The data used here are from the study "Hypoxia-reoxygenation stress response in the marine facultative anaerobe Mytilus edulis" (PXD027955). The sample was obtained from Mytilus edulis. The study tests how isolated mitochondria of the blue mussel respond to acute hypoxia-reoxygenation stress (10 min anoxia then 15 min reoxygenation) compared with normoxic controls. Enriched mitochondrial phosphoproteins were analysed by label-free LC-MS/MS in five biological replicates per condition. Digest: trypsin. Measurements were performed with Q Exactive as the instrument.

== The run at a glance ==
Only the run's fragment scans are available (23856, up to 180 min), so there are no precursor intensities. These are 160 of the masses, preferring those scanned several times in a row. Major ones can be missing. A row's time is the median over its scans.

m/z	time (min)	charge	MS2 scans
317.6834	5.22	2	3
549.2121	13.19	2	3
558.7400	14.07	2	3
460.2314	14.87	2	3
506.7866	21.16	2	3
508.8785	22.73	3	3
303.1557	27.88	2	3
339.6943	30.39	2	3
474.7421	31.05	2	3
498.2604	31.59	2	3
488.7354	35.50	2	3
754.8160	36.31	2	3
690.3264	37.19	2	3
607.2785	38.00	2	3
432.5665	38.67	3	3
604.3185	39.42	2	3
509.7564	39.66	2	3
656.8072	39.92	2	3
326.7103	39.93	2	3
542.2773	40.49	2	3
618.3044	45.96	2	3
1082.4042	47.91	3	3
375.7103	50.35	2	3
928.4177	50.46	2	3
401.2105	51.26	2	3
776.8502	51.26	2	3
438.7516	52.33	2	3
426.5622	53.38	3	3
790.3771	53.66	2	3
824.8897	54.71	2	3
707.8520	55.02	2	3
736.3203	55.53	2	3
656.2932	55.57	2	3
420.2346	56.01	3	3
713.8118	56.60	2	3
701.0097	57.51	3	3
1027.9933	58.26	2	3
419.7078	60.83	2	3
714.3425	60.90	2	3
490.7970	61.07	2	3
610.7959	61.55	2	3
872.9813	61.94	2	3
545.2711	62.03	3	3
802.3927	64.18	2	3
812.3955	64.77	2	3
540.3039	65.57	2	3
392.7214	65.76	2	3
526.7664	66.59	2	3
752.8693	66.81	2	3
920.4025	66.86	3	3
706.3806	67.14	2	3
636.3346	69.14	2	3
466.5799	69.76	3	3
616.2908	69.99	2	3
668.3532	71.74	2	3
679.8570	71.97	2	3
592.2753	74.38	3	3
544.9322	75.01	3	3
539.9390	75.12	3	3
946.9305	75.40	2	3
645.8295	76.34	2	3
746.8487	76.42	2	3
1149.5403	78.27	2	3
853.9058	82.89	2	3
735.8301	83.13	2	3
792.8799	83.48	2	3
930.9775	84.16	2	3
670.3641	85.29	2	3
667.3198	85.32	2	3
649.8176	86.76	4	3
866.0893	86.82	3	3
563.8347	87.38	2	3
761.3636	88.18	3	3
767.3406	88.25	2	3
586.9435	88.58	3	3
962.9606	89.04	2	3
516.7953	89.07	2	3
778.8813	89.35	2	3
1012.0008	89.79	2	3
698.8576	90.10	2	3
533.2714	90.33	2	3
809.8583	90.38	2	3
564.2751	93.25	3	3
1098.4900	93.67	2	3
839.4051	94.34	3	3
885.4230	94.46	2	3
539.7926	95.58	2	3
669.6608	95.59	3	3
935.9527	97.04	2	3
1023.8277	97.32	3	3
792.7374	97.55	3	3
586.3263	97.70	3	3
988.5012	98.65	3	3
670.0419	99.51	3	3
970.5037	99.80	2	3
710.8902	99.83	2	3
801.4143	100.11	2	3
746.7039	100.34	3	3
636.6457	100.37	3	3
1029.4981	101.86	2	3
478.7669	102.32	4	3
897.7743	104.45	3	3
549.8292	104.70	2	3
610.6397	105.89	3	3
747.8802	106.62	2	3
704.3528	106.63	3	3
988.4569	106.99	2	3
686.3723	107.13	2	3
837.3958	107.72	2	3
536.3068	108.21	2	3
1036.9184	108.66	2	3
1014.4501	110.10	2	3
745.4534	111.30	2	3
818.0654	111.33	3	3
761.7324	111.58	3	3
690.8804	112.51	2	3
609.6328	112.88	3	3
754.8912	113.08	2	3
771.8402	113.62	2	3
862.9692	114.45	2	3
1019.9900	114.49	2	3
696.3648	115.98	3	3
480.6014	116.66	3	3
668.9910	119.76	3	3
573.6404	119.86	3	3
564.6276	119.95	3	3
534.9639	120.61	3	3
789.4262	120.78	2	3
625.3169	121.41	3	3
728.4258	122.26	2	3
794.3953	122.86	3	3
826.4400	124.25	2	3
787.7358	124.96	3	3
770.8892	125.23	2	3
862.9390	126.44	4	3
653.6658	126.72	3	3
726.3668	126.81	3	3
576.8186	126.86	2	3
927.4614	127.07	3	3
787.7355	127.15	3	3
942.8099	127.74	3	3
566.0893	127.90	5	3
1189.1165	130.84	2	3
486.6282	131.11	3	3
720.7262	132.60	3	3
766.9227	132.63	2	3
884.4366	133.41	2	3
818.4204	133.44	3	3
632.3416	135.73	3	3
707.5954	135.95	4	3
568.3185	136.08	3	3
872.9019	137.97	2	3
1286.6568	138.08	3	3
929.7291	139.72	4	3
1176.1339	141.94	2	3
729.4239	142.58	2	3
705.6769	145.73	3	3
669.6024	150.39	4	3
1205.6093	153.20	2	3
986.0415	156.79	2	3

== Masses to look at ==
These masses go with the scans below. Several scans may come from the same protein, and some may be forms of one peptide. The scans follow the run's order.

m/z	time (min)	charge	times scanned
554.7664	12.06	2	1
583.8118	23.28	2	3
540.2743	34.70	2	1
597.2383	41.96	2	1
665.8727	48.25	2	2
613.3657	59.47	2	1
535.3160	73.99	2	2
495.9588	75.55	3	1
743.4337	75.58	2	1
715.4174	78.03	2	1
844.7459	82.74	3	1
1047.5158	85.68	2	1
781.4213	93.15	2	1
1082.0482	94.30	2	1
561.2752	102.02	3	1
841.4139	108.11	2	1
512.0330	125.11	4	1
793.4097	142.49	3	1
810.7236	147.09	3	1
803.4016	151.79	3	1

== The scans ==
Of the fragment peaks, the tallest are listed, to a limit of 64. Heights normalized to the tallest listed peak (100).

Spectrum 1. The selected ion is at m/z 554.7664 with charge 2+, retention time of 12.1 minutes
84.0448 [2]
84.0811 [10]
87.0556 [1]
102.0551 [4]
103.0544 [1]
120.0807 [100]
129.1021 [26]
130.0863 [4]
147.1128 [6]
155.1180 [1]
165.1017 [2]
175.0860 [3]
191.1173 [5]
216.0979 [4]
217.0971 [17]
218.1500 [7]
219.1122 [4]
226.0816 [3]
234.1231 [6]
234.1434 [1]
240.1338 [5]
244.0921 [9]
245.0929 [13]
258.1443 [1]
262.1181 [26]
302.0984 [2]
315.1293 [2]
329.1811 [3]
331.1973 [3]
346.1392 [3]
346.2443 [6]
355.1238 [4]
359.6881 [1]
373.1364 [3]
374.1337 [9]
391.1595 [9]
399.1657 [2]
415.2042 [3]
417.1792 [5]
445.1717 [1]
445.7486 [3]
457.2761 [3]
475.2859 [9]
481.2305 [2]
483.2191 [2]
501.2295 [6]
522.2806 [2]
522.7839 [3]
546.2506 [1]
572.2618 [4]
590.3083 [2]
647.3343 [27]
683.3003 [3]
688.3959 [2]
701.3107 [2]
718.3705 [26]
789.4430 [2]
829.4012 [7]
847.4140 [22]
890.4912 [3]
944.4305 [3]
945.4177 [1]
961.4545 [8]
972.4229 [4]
Assigned peaks:
- imm(E-H2O), 84.0448
- imm(K-NH3), 84.0811
- imm(N), 87.0556
- imm(E), 102.0551
- imm(F), 120.0807
- y1-H2O, 129.1021
- y1-NH3, 130.0863
- y1, 147.1128
- int. NE-CO, 216.0979
- y2, 218.1500
- int. NE-H2O, 226.0816
- a2, 234.1231
- int. EK-H2O, 240.1338
- int. NE, 244.0921
- b2-NH3, 245.0929
- int. EK, 258.1443
- b2, 262.1181
- int. GDE, 302.0984
- int. NEA, 315.1293
- int. EKA, 329.1811
- y3, 346.2443
- y7²⁺, 359.6881
- int. EAGD, 373.1364
- b3-NH3, 374.1337
- b3, 391.1595
- y8-H2O²⁺, 415.2042
- b4-NH3, 445.1717
- y4-H2O, 457.2761
- y4, 475.2859
- y9²⁺, 481.2305
- parent-NH3²⁺, 546.2506
- y5, 590.3083
- y6, 647.3343
- y7, 718.3705
- y8-H2O, 829.4012
- y8, 847.4140
- y9-NH3, 944.4305
- y9, 961.4545
Plausible peptides:
1. FNEAGDEKAK [0.99]
Source protein: ATP synthase subunit alpha (MEDL_55948, A0A8S3UNN8)

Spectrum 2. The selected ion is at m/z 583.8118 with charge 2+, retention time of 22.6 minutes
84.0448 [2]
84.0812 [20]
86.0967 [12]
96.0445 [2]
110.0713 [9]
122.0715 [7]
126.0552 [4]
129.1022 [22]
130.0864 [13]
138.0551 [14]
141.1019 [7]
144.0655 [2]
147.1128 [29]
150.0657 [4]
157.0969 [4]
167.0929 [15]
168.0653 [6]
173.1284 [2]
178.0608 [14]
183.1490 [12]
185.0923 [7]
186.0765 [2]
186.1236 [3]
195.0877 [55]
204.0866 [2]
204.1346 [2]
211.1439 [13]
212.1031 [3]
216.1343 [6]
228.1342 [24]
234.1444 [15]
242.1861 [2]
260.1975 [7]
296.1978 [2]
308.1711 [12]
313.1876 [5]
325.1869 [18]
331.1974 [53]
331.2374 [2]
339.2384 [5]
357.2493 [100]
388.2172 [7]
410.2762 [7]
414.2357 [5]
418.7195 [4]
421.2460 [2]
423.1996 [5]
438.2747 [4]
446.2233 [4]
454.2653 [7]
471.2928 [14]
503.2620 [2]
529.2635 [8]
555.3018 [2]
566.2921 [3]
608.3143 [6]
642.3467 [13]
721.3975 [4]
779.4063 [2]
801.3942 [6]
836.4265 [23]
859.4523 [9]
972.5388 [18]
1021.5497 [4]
Assigned peaks:
- imm(K-NH3), 84.0812
- imm(L/I), 86.0967
- imm(H), 110.0713
- y1-H2O, 129.1022
- y1-NH3, 130.0864
- y1, 147.1128
- int. PS-CO, 157.0969
- a2, 167.0929
- int. PS, 185.0923
- b2, 195.0877
- y2-H2O, 216.1343
- y2, 234.1444
- b3, 308.1711
- y3-H2O, 313.1876
- y3, 331.1974
- int. LDK[+57.0215], 414.2357
- b7²⁺, 418.7195
- b4, 423.1996
- y4, 446.2233
- int. DK[+57.0215]LD, 529.2635
- y9²⁺, 555.3018
- b5, 608.3143
- b6, 721.3975
- b7, 836.4265
- y7, 859.4523
- y8, 972.5388
Plausible peptides:
1. GHLDK[+57.0215]LDPSK [0.90]
Source protein: ATP synthase subunit alpha (MEDL_55948, A0A8S3UNN8)

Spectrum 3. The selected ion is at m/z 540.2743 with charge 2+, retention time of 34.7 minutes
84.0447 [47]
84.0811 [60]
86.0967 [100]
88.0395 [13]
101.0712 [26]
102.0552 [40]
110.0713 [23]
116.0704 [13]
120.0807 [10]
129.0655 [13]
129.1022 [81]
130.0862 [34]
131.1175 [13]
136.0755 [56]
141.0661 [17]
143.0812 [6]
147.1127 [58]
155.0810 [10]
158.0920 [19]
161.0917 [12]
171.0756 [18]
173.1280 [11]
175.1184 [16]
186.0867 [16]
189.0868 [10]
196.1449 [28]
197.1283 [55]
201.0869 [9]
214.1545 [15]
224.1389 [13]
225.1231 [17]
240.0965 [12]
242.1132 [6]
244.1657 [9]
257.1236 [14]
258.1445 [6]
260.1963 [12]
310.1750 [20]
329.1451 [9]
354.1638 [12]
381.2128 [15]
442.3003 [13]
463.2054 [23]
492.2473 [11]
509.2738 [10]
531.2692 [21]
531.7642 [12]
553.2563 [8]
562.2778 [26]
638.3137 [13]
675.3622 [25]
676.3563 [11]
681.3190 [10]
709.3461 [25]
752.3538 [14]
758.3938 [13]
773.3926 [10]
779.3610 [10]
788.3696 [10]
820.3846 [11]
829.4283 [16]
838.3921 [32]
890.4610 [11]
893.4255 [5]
Assigned peaks:
- imm(E-H2O), 84.0447
- imm(K-NH3), 84.0811
- imm(L/I), 86.0967
- a1, 101.0712
- imm(E), 102.0552
- y1-H2O, 129.1022
- y1-NH3, 130.0862
- imm(Y), 136.0755
- y1, 147.1127
- int. EA, 201.0869
- a2, 214.1545
- b2-H2O, 224.1389
- b2-NH3, 225.1231
- y2, 310.1750
- int. AEQ, 329.1451
- b3-NH3, 354.1638
- y3, 381.2128
- y4-NH3, 492.2473
- y4, 509.2738
- parent-H2O²⁺, 531.2692
- b5-H2O, 553.2563
- y5, 638.3137
- b6-H2O, 681.3190
- y6, 709.3461
- b7-H2O, 752.3538
- y7-H2O, 820.3846
- y7, 838.3921
Plausible peptides:
1. QLEAEQAYK [0.99]
Source protein: Cilia- and flagella-associated protein 70 (MEDL_69154, A0A8S3VRE2)

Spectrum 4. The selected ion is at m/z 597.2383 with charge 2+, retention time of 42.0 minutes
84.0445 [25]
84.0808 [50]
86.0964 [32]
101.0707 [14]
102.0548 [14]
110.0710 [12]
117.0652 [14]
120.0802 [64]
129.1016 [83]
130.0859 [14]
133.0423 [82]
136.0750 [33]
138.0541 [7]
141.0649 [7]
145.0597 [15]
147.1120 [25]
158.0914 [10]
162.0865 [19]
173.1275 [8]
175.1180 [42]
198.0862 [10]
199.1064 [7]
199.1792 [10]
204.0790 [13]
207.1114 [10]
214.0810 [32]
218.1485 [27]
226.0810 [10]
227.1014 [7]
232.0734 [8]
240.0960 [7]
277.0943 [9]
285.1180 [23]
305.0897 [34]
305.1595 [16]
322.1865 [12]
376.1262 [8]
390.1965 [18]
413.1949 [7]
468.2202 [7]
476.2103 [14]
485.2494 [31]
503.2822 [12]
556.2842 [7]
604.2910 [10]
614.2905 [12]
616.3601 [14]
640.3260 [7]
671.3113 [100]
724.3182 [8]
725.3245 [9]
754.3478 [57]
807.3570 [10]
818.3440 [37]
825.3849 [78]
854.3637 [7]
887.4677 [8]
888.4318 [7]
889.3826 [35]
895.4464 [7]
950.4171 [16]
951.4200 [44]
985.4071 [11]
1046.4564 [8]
Assigned peaks:
- imm(E-H2O), 84.0445
- imm(E), 102.0548
- a2, 117.0652
- imm(F), 120.0802
- imm(C(cam)), 133.0423
- imm(Y), 136.0750
- b2, 145.0597
- y1-NH3, 158.0914
- y1, 175.1180
- a3, 277.0943
- b3, 305.0897
- y2-NH3, 305.1595
- y2, 322.1865
- b4, 376.1262
- y3-NH3, 468.2202
- y3, 485.2494
- y4, 614.2905
- y5, 671.3113
- y6-CH4SO, 754.3478
- y6, 818.3440
- y7-CH4SO, 825.3849
- y7, 889.3826
Plausible peptides:
1. SGC[+57.0215]AM[+15.9949]GEYFR [0.99]
Source protein: ATP synthase subunit alpha (MEDL_55948, A0A8S3UNN8)

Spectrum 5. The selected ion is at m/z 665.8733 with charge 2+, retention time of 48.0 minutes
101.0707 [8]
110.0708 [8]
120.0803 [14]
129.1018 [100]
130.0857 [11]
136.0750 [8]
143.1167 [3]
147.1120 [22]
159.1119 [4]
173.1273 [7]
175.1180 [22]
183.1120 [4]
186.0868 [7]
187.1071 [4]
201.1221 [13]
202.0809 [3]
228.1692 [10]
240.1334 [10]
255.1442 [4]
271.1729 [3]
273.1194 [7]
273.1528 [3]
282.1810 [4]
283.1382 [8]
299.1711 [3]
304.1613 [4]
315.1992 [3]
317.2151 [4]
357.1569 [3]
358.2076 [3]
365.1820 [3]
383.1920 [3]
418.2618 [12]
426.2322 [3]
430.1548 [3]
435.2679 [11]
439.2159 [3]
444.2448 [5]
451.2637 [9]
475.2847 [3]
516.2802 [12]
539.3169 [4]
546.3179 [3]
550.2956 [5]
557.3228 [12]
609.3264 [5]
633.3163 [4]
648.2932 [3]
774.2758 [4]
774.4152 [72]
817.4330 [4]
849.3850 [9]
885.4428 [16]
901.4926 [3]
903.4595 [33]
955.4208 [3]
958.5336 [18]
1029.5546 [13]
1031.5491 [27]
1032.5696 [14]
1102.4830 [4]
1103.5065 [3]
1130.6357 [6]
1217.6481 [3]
Assigned peaks:
- imm(Q), 101.0707
- y1-H2O, 129.1018
- y1-NH3, 130.0857
- y1, 147.1120
- int. SV-CO, 159.1119
- a2, 173.1273
- b2-H2O, 183.1120
- int. SV, 187.1071
- b2, 201.1221
- int. VK, 228.1692
- b3-H2O, 282.1810
- int. SVK, 315.1992
- y3, 317.2151
- int. PMQ, 357.1569
- y4, 418.2618
- int. SVKE, 444.2448
- y9²⁺, 516.2802
- b5-H2O, 539.3169
- y5, 546.3179
- b5, 557.3228
- y11²⁺, 609.3264
- y7, 774.4152
- y8-H2O, 885.4428
- y8, 903.4595
- y9, 1031.5491
- y10, 1130.6357
- y11, 1217.6481
Plausible peptides:
1. ISVKEPMQTGIK [0.99]
Source protein: ATP synthase subunit alpha (MEDL_55948, A0A8S3UNN8)

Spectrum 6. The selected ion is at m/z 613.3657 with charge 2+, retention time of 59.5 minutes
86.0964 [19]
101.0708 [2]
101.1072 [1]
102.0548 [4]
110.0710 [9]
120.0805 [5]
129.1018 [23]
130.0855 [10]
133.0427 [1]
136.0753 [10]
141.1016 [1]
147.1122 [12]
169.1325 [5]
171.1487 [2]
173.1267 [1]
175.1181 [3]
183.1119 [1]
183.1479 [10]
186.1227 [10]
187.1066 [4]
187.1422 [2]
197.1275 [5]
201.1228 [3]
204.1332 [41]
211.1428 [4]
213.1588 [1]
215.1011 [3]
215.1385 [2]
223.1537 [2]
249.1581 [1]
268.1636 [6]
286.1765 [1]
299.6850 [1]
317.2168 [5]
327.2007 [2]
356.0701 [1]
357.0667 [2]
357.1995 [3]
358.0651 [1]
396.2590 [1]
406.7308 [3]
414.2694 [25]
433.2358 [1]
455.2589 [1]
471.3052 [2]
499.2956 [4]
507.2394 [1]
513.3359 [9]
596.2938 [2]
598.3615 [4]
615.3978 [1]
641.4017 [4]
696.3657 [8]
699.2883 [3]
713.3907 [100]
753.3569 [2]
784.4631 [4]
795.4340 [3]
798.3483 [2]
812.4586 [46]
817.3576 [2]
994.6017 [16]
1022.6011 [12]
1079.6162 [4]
Assigned peaks:
- imm(L/I), 86.0964
- imm(K), 101.1072
- y1-H2O, 129.1018
- y1-NH3, 130.0855
- y1, 147.1122
- int. VP-CO, 169.1325
- int. PI-CO, 183.1479
- y2-H2O, 186.1227
- y2-NH3, 187.1066
- int. VP, 197.1275
- y2, 204.1332
- int. PI, 211.1428
- int. IV, 213.1588
- int. VD, 215.1011
- int. PIG, 268.1636
- b6²⁺, 299.6850
- y3, 317.2168
- b7²⁺, 357.1995
- y4-H2O, 396.2590
- b8²⁺, 406.7308
- y4, 414.2694
- b9²⁺, 455.2589
- a5, 471.3052
- b5, 499.2956
- y5, 513.3359
- b6, 598.3615
- b7-NH3, 696.3657
- b7, 713.3907
- a8, 784.4631
- b8-NH3, 795.4340
- b8, 812.4586
- a10, 994.6017
- b10, 1022.6011
- b11, 1079.6162
Plausible peptides:
1. RTGAIVDVPIGK [0.99]
Source protein: ATP synthase subunit alpha (MEDL_55948, A0A8S3UNN8)

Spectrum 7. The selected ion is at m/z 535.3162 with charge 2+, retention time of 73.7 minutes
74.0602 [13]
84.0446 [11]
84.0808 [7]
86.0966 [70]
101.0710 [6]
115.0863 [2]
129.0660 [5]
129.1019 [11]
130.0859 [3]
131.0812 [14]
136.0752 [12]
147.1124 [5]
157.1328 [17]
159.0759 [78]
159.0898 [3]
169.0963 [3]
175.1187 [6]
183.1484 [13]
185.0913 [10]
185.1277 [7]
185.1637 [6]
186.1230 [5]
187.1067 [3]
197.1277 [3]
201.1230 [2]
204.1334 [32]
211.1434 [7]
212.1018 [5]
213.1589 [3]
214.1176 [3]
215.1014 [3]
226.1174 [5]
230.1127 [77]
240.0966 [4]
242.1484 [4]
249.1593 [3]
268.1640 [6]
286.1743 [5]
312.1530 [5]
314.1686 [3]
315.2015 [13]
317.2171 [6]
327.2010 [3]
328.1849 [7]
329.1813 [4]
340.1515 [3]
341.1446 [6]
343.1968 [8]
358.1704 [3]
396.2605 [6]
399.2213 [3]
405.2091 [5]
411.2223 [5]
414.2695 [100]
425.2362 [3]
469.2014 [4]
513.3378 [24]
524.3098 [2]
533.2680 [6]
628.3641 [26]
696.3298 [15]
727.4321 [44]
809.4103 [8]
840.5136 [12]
Relative to scan 6, the neutral mass is about 156.10 Da lighter. The peaks in common include scan 6's y1, y2, y3, y4 and y5. Shifted by that mass: scan 6's b5 to 343.1968 (b4 here).
Assigned peaks:
- a1, 74.0602
- imm(K-NH3), 84.0808
- imm(L/I), 86.0966
- int. GA-CO, 101.0710
- int. GA, 129.0660
- y1-H2O, 129.1019
- y1-NH3, 130.0859
- a2, 131.0812
- y1, 147.1124
- int. AI-CO, 157.1328
- b2, 159.0759
- int. PI-CO, 183.1484
- int. AI, 185.1277
- int. IV-CO, 185.1637
- y2-H2O, 186.1230
- y2-NH3, 187.1067
- int. VP, 197.1277
- y2, 204.1334
- int. PI, 211.1434
- b3-H2O, 212.1018
- int. IV, 213.1589
- int. VD, 215.1014
- b3, 230.1127
- int. GAI, 242.1484
- int. PIG, 268.1640
- int. DVP, 312.1530
- int. VDV, 314.1686
- a4, 315.2015
- y3, 317.2171
- int. IVD, 328.1849
- b4, 343.1968
- y4-H2O, 396.2605
- int. AIVD, 399.2213
- int. VDVP, 411.2223
- y4, 414.2695
- int. DVPI, 425.2362
- y5, 513.3378
- y6, 628.3641
- y7, 727.4321
- y8, 840.5136
Plausible peptides:
1. TGAIVDVPIGK [0.99]
Source protein: ATP synthase subunit alpha (MEDL_55948, A0A8S3UNN8)

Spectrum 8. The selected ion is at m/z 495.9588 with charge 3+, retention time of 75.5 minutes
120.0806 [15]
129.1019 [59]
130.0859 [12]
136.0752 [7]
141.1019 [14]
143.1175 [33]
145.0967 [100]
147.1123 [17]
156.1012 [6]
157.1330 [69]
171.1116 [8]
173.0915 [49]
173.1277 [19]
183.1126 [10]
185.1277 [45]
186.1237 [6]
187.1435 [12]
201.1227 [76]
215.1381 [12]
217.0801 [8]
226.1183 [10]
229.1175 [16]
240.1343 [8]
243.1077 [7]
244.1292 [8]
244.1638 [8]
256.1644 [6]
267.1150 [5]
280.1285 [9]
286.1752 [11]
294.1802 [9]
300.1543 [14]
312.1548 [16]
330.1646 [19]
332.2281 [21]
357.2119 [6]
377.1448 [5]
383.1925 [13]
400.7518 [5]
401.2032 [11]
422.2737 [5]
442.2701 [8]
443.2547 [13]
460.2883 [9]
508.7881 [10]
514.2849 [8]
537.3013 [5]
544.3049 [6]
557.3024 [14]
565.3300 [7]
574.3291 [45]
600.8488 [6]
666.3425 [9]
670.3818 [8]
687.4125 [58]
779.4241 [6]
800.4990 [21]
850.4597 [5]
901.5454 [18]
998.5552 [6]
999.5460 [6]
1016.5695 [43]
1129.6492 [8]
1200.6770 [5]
Assigned peaks:
- y1-H2O, 129.1019
- y1-NH3, 130.0859
- a2, 145.0967
- y1, 147.1123
- int. AI-CO, 157.1330
- b2, 173.0915
- int. AI, 185.1277
- int. TI-CO, 187.1435
- int. ID-CO, 201.1227
- int. TI, 215.1381
- int. DT, 217.0801
- int. ID, 229.1175
- int. NQ, 243.1077
- int. AIA, 256.1644
- b3, 286.1752
- int. AID, 300.1543
- int. IDT-H2O, 312.1548
- int. IDT, 330.1646
- y2, 332.2281
- b4, 357.2119
- y6²⁺, 400.7518
- int. AIDT, 401.2032
- y7-H2O²⁺, 442.2701
- y3, 460.2883
- y8²⁺, 508.7881
- y4-NH3, 557.3024
- y9²⁺, 565.3300
- y4, 574.3291
- y10²⁺, 600.8488
- b12²⁺, 670.3818
- y5, 687.4125
- y6, 800.4990
- y7, 901.5454
- y8-H2O, 998.5552
- y8-NH3, 999.5460
- y8, 1016.5695
- y9, 1129.6492
Plausible peptides:
1. TAIAIDTIINQK[+57.0215]K [0.90]
Source protein: ATP synthase subunit alpha (MEDL_55948, A0A8S3UNN8)

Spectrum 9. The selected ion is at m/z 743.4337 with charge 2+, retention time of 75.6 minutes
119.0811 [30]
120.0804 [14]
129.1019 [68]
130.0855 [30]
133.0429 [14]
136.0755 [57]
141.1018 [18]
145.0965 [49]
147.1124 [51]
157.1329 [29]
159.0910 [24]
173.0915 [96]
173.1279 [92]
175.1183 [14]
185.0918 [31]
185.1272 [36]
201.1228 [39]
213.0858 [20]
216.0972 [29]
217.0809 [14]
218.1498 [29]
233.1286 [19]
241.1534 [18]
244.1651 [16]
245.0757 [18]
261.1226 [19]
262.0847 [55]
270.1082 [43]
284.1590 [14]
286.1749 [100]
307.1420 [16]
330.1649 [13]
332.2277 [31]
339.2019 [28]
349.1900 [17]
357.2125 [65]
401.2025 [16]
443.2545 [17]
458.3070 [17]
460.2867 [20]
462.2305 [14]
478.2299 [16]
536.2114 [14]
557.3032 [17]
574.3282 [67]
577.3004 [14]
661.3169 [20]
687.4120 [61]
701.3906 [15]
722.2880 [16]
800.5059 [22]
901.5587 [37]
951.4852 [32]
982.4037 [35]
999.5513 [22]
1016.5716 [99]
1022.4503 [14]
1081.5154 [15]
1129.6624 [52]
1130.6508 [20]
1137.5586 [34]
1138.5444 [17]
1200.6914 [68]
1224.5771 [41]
Same neutral mass as scan 8, at another charge and at about the same time. The peaks in common include that scan's b4, y1, y2, y3, y4, y5, y8 and y9.
Assigned peaks:
- y1-H2O, 129.1019
- y1-NH3, 130.0855
- a2, 145.0965
- y1, 147.1124
- int. AI-CO, 157.1329
- b2, 173.0915
- int. AI, 185.1272
- int. DT, 217.0809
- b3, 286.1749
- int. IDT, 330.1649
- y2, 332.2277
- b4-H2O, 339.2019
- b4, 357.2125
- int. AIDT, 401.2025
- y3, 460.2867
- y4-NH3, 557.3032
- y4, 574.3282
- y5, 687.4120
- y8-NH3, 999.5513
- y8, 1016.5716
- y9, 1129.6624
- y10, 1200.6914
Plausible peptides:
1. TAIAIDTIINQK[+57.0215]K [0.90]
Source protein: ATP synthase subunit alpha (MEDL_55948, A0A8S3UNN8)

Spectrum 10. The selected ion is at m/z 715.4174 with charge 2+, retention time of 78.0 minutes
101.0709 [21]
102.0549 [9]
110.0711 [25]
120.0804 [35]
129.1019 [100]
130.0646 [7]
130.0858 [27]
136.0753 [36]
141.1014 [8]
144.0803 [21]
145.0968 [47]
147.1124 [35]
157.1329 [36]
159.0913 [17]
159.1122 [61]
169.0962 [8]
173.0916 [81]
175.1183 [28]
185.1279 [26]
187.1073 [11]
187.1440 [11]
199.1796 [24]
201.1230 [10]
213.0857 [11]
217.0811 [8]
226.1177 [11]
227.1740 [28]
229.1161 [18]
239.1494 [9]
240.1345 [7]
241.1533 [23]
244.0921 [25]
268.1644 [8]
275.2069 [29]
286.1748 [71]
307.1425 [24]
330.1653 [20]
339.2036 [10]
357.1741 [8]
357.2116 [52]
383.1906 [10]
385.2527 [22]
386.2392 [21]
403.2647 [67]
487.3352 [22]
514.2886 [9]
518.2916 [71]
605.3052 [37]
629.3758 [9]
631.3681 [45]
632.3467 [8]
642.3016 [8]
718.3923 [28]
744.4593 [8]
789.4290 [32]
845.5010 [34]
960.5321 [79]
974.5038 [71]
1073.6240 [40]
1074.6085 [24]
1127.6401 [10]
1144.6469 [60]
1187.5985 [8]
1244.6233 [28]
Compared with scan 9, this peptide measures about 56.03 Da lighter. Shared peaks include that scan's b2, b3, b4 and y1. Shifted by that mass: scan 9's y4 to 518.2916, y8 to 960.5321, y9 to 1073.6240, y10 to 1144.6469.
Assigned peaks:
- imm(Q), 101.0709
- y1-H2O, 129.1019
- y1-NH3, 130.0858
- a2, 145.0968
- y1, 147.1124
- int. AI-CO, 157.1329
- b2, 173.0916
- int. AI, 185.1279
- int. II-CO, 199.1796
- int. ID-CO, 201.1230
- int. DT, 217.0811
- int. II, 227.1740
- int. ID, 229.1161
- int. N[+0.9840]Q, 244.0921
- b3-H2O, 268.1644
- y2, 275.2069
- b3, 286.1748
- int. IDT, 330.1653
- b4-H2O, 339.2036
- int. IN[+0.9840]Q, 357.1741
- b4, 357.2116
- y3-H2O, 385.2527
- y3-NH3, 386.2392
- y3, 403.2647
- y4, 518.2916
- y11²⁺, 629.3758
- y6, 744.4593
- y7, 845.5010
- y8, 960.5321
- y9, 1073.6240
- y10, 1144.6469
Plausible peptides:
1. TAIAIDTIIN[+0.9840]QKK [0.99]
Source protein: ATP synthase subunit alpha (MEDL_55948, A0A8S3UNN8)

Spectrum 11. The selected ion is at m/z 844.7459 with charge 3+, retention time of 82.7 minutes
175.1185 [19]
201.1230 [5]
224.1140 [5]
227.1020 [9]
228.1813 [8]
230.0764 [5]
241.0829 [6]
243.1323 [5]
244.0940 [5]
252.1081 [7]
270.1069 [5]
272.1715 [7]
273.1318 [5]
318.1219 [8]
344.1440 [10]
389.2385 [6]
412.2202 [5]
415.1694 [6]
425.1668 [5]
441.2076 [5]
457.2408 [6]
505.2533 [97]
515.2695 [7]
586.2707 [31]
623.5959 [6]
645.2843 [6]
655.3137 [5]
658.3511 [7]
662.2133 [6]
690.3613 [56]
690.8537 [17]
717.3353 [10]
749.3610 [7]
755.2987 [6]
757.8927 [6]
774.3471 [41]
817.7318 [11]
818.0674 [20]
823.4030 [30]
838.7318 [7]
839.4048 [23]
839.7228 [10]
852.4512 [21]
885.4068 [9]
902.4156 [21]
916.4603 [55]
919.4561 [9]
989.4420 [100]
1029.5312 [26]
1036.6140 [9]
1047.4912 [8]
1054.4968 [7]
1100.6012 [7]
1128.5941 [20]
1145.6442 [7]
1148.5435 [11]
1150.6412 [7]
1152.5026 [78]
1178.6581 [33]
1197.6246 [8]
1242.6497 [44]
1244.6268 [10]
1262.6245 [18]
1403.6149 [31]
Assigned peaks: -
Plausible peptides: no confident match

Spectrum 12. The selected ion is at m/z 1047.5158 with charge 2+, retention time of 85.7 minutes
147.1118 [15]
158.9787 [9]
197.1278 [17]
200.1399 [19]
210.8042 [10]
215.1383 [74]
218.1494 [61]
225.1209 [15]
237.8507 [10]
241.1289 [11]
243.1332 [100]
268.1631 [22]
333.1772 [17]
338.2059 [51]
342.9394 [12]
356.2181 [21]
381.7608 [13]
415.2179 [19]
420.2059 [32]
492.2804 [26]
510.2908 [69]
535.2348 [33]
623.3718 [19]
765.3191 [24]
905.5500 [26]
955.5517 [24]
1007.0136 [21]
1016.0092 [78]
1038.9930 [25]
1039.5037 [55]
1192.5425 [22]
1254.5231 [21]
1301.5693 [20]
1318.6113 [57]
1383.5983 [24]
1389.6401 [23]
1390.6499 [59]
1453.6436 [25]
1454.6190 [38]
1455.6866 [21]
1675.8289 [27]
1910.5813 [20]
Assigned peaks:
- y1, 147.1118
- y2-H2O, 200.1399
- a2, 215.1383
- y2, 218.1494
- b2-H2O, 225.1209
- b2, 243.1332
- y3, 333.1772
- b3-H2O, 338.2059
- b3, 356.2181
- y4, 420.2059
- b5-H2O, 510.2908
- y5, 535.2348
- b6-H2O, 623.3718
- y7, 765.3191
- b9, 955.5517
- parent-NH3²⁺, 1038.9930
- parent-NH3²⁺+i, 1039.5037
- y11, 1254.5231
- y12-CH4SO, 1318.6113
- y13-CH4SO, 1389.6401
- y13, 1453.6436
Plausible peptides:
1. ELLATIAKDNM[+15.9949]ITEDSDAK [0.99]
Source protein: ATP synthase subunit alpha (MEDL_55948, A0A8S3UNN8)

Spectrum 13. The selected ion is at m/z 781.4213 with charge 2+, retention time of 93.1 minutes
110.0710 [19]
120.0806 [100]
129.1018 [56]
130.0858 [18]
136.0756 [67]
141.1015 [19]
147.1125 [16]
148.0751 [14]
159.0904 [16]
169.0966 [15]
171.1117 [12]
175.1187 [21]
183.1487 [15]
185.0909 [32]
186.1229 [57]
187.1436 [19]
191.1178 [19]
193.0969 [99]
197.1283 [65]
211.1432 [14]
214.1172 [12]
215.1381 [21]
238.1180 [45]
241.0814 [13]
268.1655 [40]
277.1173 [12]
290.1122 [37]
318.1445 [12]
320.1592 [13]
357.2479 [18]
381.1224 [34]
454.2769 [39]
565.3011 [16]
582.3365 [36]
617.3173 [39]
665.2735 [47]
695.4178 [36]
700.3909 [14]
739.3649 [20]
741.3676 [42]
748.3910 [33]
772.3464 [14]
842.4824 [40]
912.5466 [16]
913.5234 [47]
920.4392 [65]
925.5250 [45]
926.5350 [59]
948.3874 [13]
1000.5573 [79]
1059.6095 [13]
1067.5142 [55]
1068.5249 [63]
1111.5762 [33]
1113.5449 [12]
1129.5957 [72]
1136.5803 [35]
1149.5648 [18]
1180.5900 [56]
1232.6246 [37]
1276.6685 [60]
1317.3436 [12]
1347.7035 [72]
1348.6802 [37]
Assigned peaks:
- imm(H), 110.0710
- imm(F), 120.0806
- y1-H2O, 129.1018
- y1-NH3, 130.0858
- y1, 147.1125
- a2, 187.1436
- b2-H2O, 197.1283
- b2, 215.1381
- b3-H2O, 268.1655
- int. TAF, 320.1592
- y3, 454.2769
- y9²⁺, 565.3011
- y4, 582.3365
- y5, 695.4178
- y6, 842.4824
- y7, 913.5234
- y8, 1000.5573
- y9-H2O, 1111.5762
- y9, 1129.5957
- y10, 1276.6685
- y11, 1347.7035
Plausible peptides:
1. ITAFESAFLQH[+57.0215]IK [0.75]
Source protein: ATP synthase subunit alpha (MEDL_55948, A0A8S3UNN8), if the peptide is right

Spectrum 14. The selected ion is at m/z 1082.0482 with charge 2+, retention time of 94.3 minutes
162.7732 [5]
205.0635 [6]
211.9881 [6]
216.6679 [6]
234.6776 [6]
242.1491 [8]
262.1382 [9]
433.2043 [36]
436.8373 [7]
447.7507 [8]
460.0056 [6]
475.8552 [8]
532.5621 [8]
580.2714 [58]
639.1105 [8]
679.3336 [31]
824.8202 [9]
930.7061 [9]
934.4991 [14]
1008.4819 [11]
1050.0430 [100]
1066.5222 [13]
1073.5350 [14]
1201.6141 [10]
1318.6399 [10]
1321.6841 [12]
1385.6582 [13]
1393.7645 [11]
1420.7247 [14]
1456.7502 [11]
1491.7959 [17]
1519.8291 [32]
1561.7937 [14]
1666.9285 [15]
Assigned peaks:
- b2, 205.0635
- y2, 262.1382
- y4, 433.2043
- y5, 580.2714
- y6, 679.3336
- y9, 934.4991
- parent-CH4SO²⁺, 1050.0430
- b10-CH4SO, 1066.5222
- parent-NH3²⁺, 1073.5350
- b13-CH4SO, 1321.6841
- b13, 1385.6582
Plausible peptides:
1. GM[+15.9949]ALNLERDNVGVVVFGNDK [0.90]
Source protein: ATP synthase subunit alpha (MEDL_55948, A0A8S3UNN8)

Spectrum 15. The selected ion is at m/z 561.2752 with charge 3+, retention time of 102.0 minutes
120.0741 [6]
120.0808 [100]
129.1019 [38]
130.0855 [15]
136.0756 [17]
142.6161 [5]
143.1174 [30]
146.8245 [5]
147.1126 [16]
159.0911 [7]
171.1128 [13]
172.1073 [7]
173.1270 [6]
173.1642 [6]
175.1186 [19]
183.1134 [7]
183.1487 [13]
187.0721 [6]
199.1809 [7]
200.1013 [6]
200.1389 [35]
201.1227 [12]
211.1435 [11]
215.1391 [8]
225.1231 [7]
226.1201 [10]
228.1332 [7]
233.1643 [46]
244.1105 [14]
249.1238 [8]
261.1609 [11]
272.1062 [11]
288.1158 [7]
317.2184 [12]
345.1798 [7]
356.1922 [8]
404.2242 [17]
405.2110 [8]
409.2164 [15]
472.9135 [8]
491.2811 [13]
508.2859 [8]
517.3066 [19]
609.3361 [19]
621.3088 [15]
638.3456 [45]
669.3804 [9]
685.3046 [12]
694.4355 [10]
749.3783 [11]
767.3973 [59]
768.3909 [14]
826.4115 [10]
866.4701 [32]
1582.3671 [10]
Assigned peaks:
- imm(F), 120.0808
- y1-H2O, 129.1019
- y1-NH3, 130.0855
- int. GL-CO, 143.1174
- y1, 147.1126
- int. GL, 171.1128
- int. QA-CO, 172.1073
- int. QA, 200.1013
- a2, 200.1389
- b2, 228.1332
- y3, 317.2184
- b3, 356.1922
- b4-H2O, 409.2164
- y5, 491.2811
- y6, 638.3456
- b6, 685.3046
- y7-H2O, 749.3783
- y7, 767.3973
- y8, 866.4701
Plausible peptides:
1. NIQAEEMVEFSSGLK [0.99]
Source protein: ATP synthase subunit alpha (MEDL_55948, A0A8S3UNN8)

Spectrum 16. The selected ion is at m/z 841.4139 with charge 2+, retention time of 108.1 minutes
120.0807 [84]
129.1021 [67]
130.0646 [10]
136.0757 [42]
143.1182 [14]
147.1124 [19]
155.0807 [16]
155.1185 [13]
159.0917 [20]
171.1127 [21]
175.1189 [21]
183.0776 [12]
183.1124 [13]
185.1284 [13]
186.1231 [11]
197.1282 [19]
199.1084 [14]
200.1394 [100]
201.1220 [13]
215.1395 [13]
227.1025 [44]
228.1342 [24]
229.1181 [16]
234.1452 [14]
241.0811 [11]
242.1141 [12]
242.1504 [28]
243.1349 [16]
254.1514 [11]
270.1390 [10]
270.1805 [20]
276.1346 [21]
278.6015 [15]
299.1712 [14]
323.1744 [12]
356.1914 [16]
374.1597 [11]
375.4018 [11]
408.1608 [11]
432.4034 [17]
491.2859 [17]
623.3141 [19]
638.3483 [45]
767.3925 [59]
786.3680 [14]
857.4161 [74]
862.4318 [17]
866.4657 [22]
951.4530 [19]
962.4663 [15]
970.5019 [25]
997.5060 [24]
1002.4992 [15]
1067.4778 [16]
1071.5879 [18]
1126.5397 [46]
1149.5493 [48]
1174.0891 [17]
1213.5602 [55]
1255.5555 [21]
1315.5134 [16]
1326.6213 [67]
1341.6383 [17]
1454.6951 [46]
Same neutral mass as scan 15, at another charge, but 6 min later. The peaks in common include scan 15's b2, b3, y1, y5, y6, y7 and y8.
Assigned peaks:
- imm(F), 120.0807
- y1-H2O, 129.1021
- y1, 147.1124
- a2, 200.1394
- b2, 228.1342
- b3, 356.1914
- y5, 491.2859
- y6, 638.3483
- y7, 767.3925
- y8, 866.4657
- y9, 997.5060
- y10, 1126.5397
- y12, 1326.6213
- y13, 1454.6951
Plausible peptides:
1. NIQAEEMVEFSSGLK [0.90]
Source protein: ATP synthase subunit alpha (MEDL_55948, A0A8S3UNN8)

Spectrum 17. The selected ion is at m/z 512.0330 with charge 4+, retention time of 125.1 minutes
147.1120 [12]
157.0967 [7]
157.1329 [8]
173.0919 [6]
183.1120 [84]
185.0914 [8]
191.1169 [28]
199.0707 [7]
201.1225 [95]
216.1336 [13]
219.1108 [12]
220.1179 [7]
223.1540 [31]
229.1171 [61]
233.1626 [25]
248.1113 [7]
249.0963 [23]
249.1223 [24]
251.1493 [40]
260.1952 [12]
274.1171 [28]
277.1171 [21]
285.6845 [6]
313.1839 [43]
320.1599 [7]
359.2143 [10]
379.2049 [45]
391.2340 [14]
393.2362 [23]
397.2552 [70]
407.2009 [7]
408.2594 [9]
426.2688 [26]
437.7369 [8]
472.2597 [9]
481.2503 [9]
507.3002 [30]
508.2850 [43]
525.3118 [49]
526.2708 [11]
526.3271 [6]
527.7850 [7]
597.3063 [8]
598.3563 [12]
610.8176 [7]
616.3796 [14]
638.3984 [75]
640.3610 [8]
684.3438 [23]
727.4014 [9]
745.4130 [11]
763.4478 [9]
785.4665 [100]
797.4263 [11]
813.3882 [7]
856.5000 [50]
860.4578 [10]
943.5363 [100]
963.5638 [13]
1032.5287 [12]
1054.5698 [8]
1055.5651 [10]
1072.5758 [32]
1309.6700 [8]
Assigned peaks:
- y1, 147.1120
- int. PS-CO, 157.0967
- int. TA, 173.0919
- int. PS, 185.0914
- int. AF-CO, 191.1169
- a2, 201.1225
- int. SK, 216.1336
- int. AF, 219.1108
- int. HI-CO, 223.1540
- b2, 229.1171
- int. FE-CO, 249.1223
- int. HI, 251.1493
- y2, 260.1952
- int. FE, 277.1171
- int. PSK, 313.1839
- int. TAF, 320.1599
- int. LQH, 379.2049
- y6²⁺, 393.2362
- y3, 397.2552
- int. PSKI, 426.2688
- y4-H2O, 507.3002
- y4-NH3, 508.2850
- y4, 525.3118
- y9-H2O²⁺, 527.7850
- int. PSKITA, 598.3563
- y5, 638.3984
- y6, 785.4665
- y7, 856.5000
- y8, 943.5363
- y9-H2O, 1054.5698
- y9, 1072.5758
Plausible peptides:
1. LDPSKITAFESAFLQHIK [0.99]
Source protein: ATP synthase subunit alpha (MEDL_55948, A0A8S3UNN8)

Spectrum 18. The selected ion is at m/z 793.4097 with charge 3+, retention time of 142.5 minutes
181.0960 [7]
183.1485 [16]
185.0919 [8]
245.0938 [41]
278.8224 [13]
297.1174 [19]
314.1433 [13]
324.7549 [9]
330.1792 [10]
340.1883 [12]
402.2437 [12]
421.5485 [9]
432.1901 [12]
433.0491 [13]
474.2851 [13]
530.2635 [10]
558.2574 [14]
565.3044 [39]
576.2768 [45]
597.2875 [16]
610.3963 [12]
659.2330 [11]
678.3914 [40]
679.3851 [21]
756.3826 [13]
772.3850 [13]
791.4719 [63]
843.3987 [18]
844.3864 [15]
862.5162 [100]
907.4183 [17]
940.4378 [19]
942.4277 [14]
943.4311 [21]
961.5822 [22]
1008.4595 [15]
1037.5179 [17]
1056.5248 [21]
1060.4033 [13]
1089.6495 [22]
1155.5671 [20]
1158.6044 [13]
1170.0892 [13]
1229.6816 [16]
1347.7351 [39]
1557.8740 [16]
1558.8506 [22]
Assigned peaks: -
Plausible peptides: unassigned

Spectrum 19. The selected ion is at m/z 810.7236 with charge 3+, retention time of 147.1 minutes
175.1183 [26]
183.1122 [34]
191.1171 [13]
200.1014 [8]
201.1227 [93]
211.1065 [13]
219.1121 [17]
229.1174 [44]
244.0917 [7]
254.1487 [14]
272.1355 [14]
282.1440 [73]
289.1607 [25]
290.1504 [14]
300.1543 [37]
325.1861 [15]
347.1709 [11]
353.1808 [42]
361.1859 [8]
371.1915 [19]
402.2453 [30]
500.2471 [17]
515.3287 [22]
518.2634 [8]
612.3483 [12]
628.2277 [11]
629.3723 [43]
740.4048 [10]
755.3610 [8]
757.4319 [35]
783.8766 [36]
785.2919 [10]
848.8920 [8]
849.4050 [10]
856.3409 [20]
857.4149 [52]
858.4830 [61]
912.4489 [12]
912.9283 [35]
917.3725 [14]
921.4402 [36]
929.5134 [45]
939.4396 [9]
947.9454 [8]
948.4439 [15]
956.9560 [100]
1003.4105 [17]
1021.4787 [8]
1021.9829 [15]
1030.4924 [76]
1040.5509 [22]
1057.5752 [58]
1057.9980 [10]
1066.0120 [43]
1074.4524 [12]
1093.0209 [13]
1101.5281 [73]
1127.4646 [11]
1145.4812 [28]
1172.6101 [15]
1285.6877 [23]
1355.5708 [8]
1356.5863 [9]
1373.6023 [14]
Assigned peaks:
- y1, 175.1183
- int. AF-CO, 191.1171
- int. AQ, 200.1014
- a2, 201.1227
- b2-H2O, 211.1065
- int. AF, 219.1121
- b2, 229.1174
- int. DQ, 244.0917
- y2-NH3, 272.1355
- b3-H2O, 282.1440
- y2, 289.1607
- int. AAF, 290.1504
- b3, 300.1543
- int. FAQ, 347.1709
- b4-H2O, 353.1808
- int. AAFA, 361.1859
- b4, 371.1915
- y3, 402.2453
- b5-H2O, 500.2471
- y4, 515.3287
- b5, 518.2634
- y5-NH3, 612.3483
- y5, 629.3723
- y6-NH3, 740.4048
- y13²⁺, 755.3610
- y6, 757.4319
- y14²⁺, 783.8766
- y15-NH3²⁺, 848.8920
- y15²⁺, 857.4149
- y7, 858.4830
- y16-NH3²⁺, 912.9283
- b9, 921.4402
- y8, 929.5134
- y17-H2O²⁺, 947.9454
- y17-NH3²⁺, 948.4439
- y17²⁺, 956.9560
- y18-H2O²⁺, 1021.4787
- y18-NH3²⁺, 1021.9829
- y18²⁺, 1030.4924
- y9-NH3, 1040.5509
- y9, 1057.5752
- y19²⁺, 1066.0120
- y20-NH3²⁺, 1093.0209
- y20²⁺, 1101.5281
- b11-H2O, 1127.4646
- b11, 1145.4812
- y10, 1172.6101
- y11, 1285.6877
- b13-H2O, 1355.5708
- b13-NH3, 1356.5863
- b13, 1373.6023
Plausible peptides:
1. EVAAFAQFGSDLDQATQNLLNR + a sodium ion in place of a proton (+21.982 Da) (site open) [0.90]
Source protein: ATP synthase subunit alpha (MEDL_55948, A0A8S3UNN8)

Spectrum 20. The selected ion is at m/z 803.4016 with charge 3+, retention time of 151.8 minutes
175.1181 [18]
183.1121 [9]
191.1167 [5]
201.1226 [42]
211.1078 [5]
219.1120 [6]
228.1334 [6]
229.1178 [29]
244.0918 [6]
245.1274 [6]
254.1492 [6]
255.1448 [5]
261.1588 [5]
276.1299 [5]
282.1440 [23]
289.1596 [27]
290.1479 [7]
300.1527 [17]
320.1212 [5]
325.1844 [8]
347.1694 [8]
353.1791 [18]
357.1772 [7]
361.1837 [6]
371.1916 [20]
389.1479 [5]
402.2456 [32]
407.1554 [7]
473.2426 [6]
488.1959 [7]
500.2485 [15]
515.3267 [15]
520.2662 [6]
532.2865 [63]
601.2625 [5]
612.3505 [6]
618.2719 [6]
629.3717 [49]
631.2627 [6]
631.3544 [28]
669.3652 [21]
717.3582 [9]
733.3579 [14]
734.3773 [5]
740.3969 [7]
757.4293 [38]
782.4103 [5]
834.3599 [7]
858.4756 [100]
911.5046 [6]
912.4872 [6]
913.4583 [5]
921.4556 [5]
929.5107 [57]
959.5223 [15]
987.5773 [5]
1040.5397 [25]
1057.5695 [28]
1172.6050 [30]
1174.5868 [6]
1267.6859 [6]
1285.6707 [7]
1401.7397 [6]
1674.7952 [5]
Compared with scan 19, the neutral mass is about 21.97 Da lighter. The peaks in common include that scan's y4, y5, y6, y7, y8, y9, y10 and y11.
Assigned peaks:
- y1, 175.1181
- int. AF-CO, 191.1167
- a2, 201.1226
- b2-H2O, 211.1078
- int. AF, 219.1120
- int. NL, 228.1334
- b2, 229.1178
- int. DQ, 244.0918
- b3-H2O, 282.1440
- y2, 289.1596
- int. AAF, 290.1479
- b3, 300.1527
- int. FAQ, 347.1694
- b4-H2O, 353.1791
- int. LDQ, 357.1772
- int. AAFA, 361.1837
- b4, 371.1916
- y3, 402.2456
- int. FGSD, 407.1554
- b5-H2O, 500.2485
- y4, 515.3267
- y5-NH3, 612.3505
- y5, 629.3717
- b7, 717.3582
- y6-NH3, 740.3969
- y6, 757.4293
- y7, 858.4756
- y8-H2O, 911.5046
- y8-NH3, 912.4872
- b9, 921.4556
- y8, 929.5107
- y9-NH3, 1040.5397
- y9, 1057.5695
- y10, 1172.6050
- y11-H2O, 1267.6859
- y11, 1285.6707
- y15-NH3, 1674.7952
Plausible peptides:
1. EVAAFAQFGSDLDQATQNLLNR [0.99]
Source protein: ATP synthase subunit alpha (MEDL_55948, A0A8S3UNN8)

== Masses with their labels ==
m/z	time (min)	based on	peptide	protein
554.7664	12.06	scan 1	FNEAGDEKAK	ATP synthase subunit alpha (A0A8S3UNN8)
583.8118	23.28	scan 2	GHLDK[+57.0215]LDPSK	ATP synthase subunit alpha (A0A8S3UNN8)
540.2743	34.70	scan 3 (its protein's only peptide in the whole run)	QLEAEQAYK	Cilia- and flagella-associated protein 70 (A0A8S3VRE2) (rests on one peptide)
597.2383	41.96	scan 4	SGC[+57.0215]AM[+15.9949]GEYFR	ATP synthase subunit alpha (A0A8S3UNN8)
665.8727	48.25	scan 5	ISVKEPMQTGIK	ATP synthase subunit alpha (A0A8S3UNN8)
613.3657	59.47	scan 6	RTGAIVDVPIGK	ATP synthase subunit alpha (A0A8S3UNN8)
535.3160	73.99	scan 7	TGAIVDVPIGK	ATP synthase subunit alpha (A0A8S3UNN8)
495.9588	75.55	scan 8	TAIAIDTIINQK[+57.0215]K	ATP synthase subunit alpha (A0A8S3UNN8)
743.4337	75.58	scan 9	TAIAIDTIINQK[+57.0215]K	ATP synthase subunit alpha (A0A8S3UNN8)
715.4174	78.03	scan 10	TAIAIDTIIN[+0.9840]QKK	ATP synthase subunit alpha (A0A8S3UNN8)
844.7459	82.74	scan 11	unknown	-
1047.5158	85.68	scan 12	ELLATIAKDNM[+15.9949]ITEDSDAK	ATP synthase subunit alpha (A0A8S3UNN8)
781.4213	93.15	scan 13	ITAFESAFLQH[+57.0215]IK (uncertain)	ATP synthase subunit alpha (A0A8S3UNN8), if the peptide is right
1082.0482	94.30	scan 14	GM[+15.9949]ALNLERDNVGVVVFGNDK	ATP synthase subunit alpha (A0A8S3UNN8)
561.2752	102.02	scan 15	NIQAEEMVEFSSGLK	ATP synthase subunit alpha (A0A8S3UNN8)
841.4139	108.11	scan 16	NIQAEEMVEFSSGLK	ATP synthase subunit alpha (A0A8S3UNN8)
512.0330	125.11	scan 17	LDPSKITAFESAFLQHIK	ATP synthase subunit alpha (A0A8S3UNN8)
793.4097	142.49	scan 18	unknown	-
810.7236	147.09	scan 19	EVAAFAQFGSDLDQATQNLLNR, carrying a sodium ion in place of a proton (+21.982 Da) at an undetermined site	ATP synthase subunit alpha (A0A8S3UNN8)
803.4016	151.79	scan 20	EVAAFAQFGSDLDQATQNLLNR	ATP synthase subunit alpha (A0A8S3UNN8)

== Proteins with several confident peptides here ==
- Scans 1, 2, 4, 5, 6, 7, 8, 9, 10, 12, 14, 15, 16, 17, 19 and 20: 12 peptides of ATP synthase subunit alpha (MEDL_55948, A0A8S3UNN8). These scans cover residues 88-122, 132-143, 182-193, 218-240, 291-300, 441-462, 493-515 and 520-538 of its 552 residues. Scan 13 may belong here too.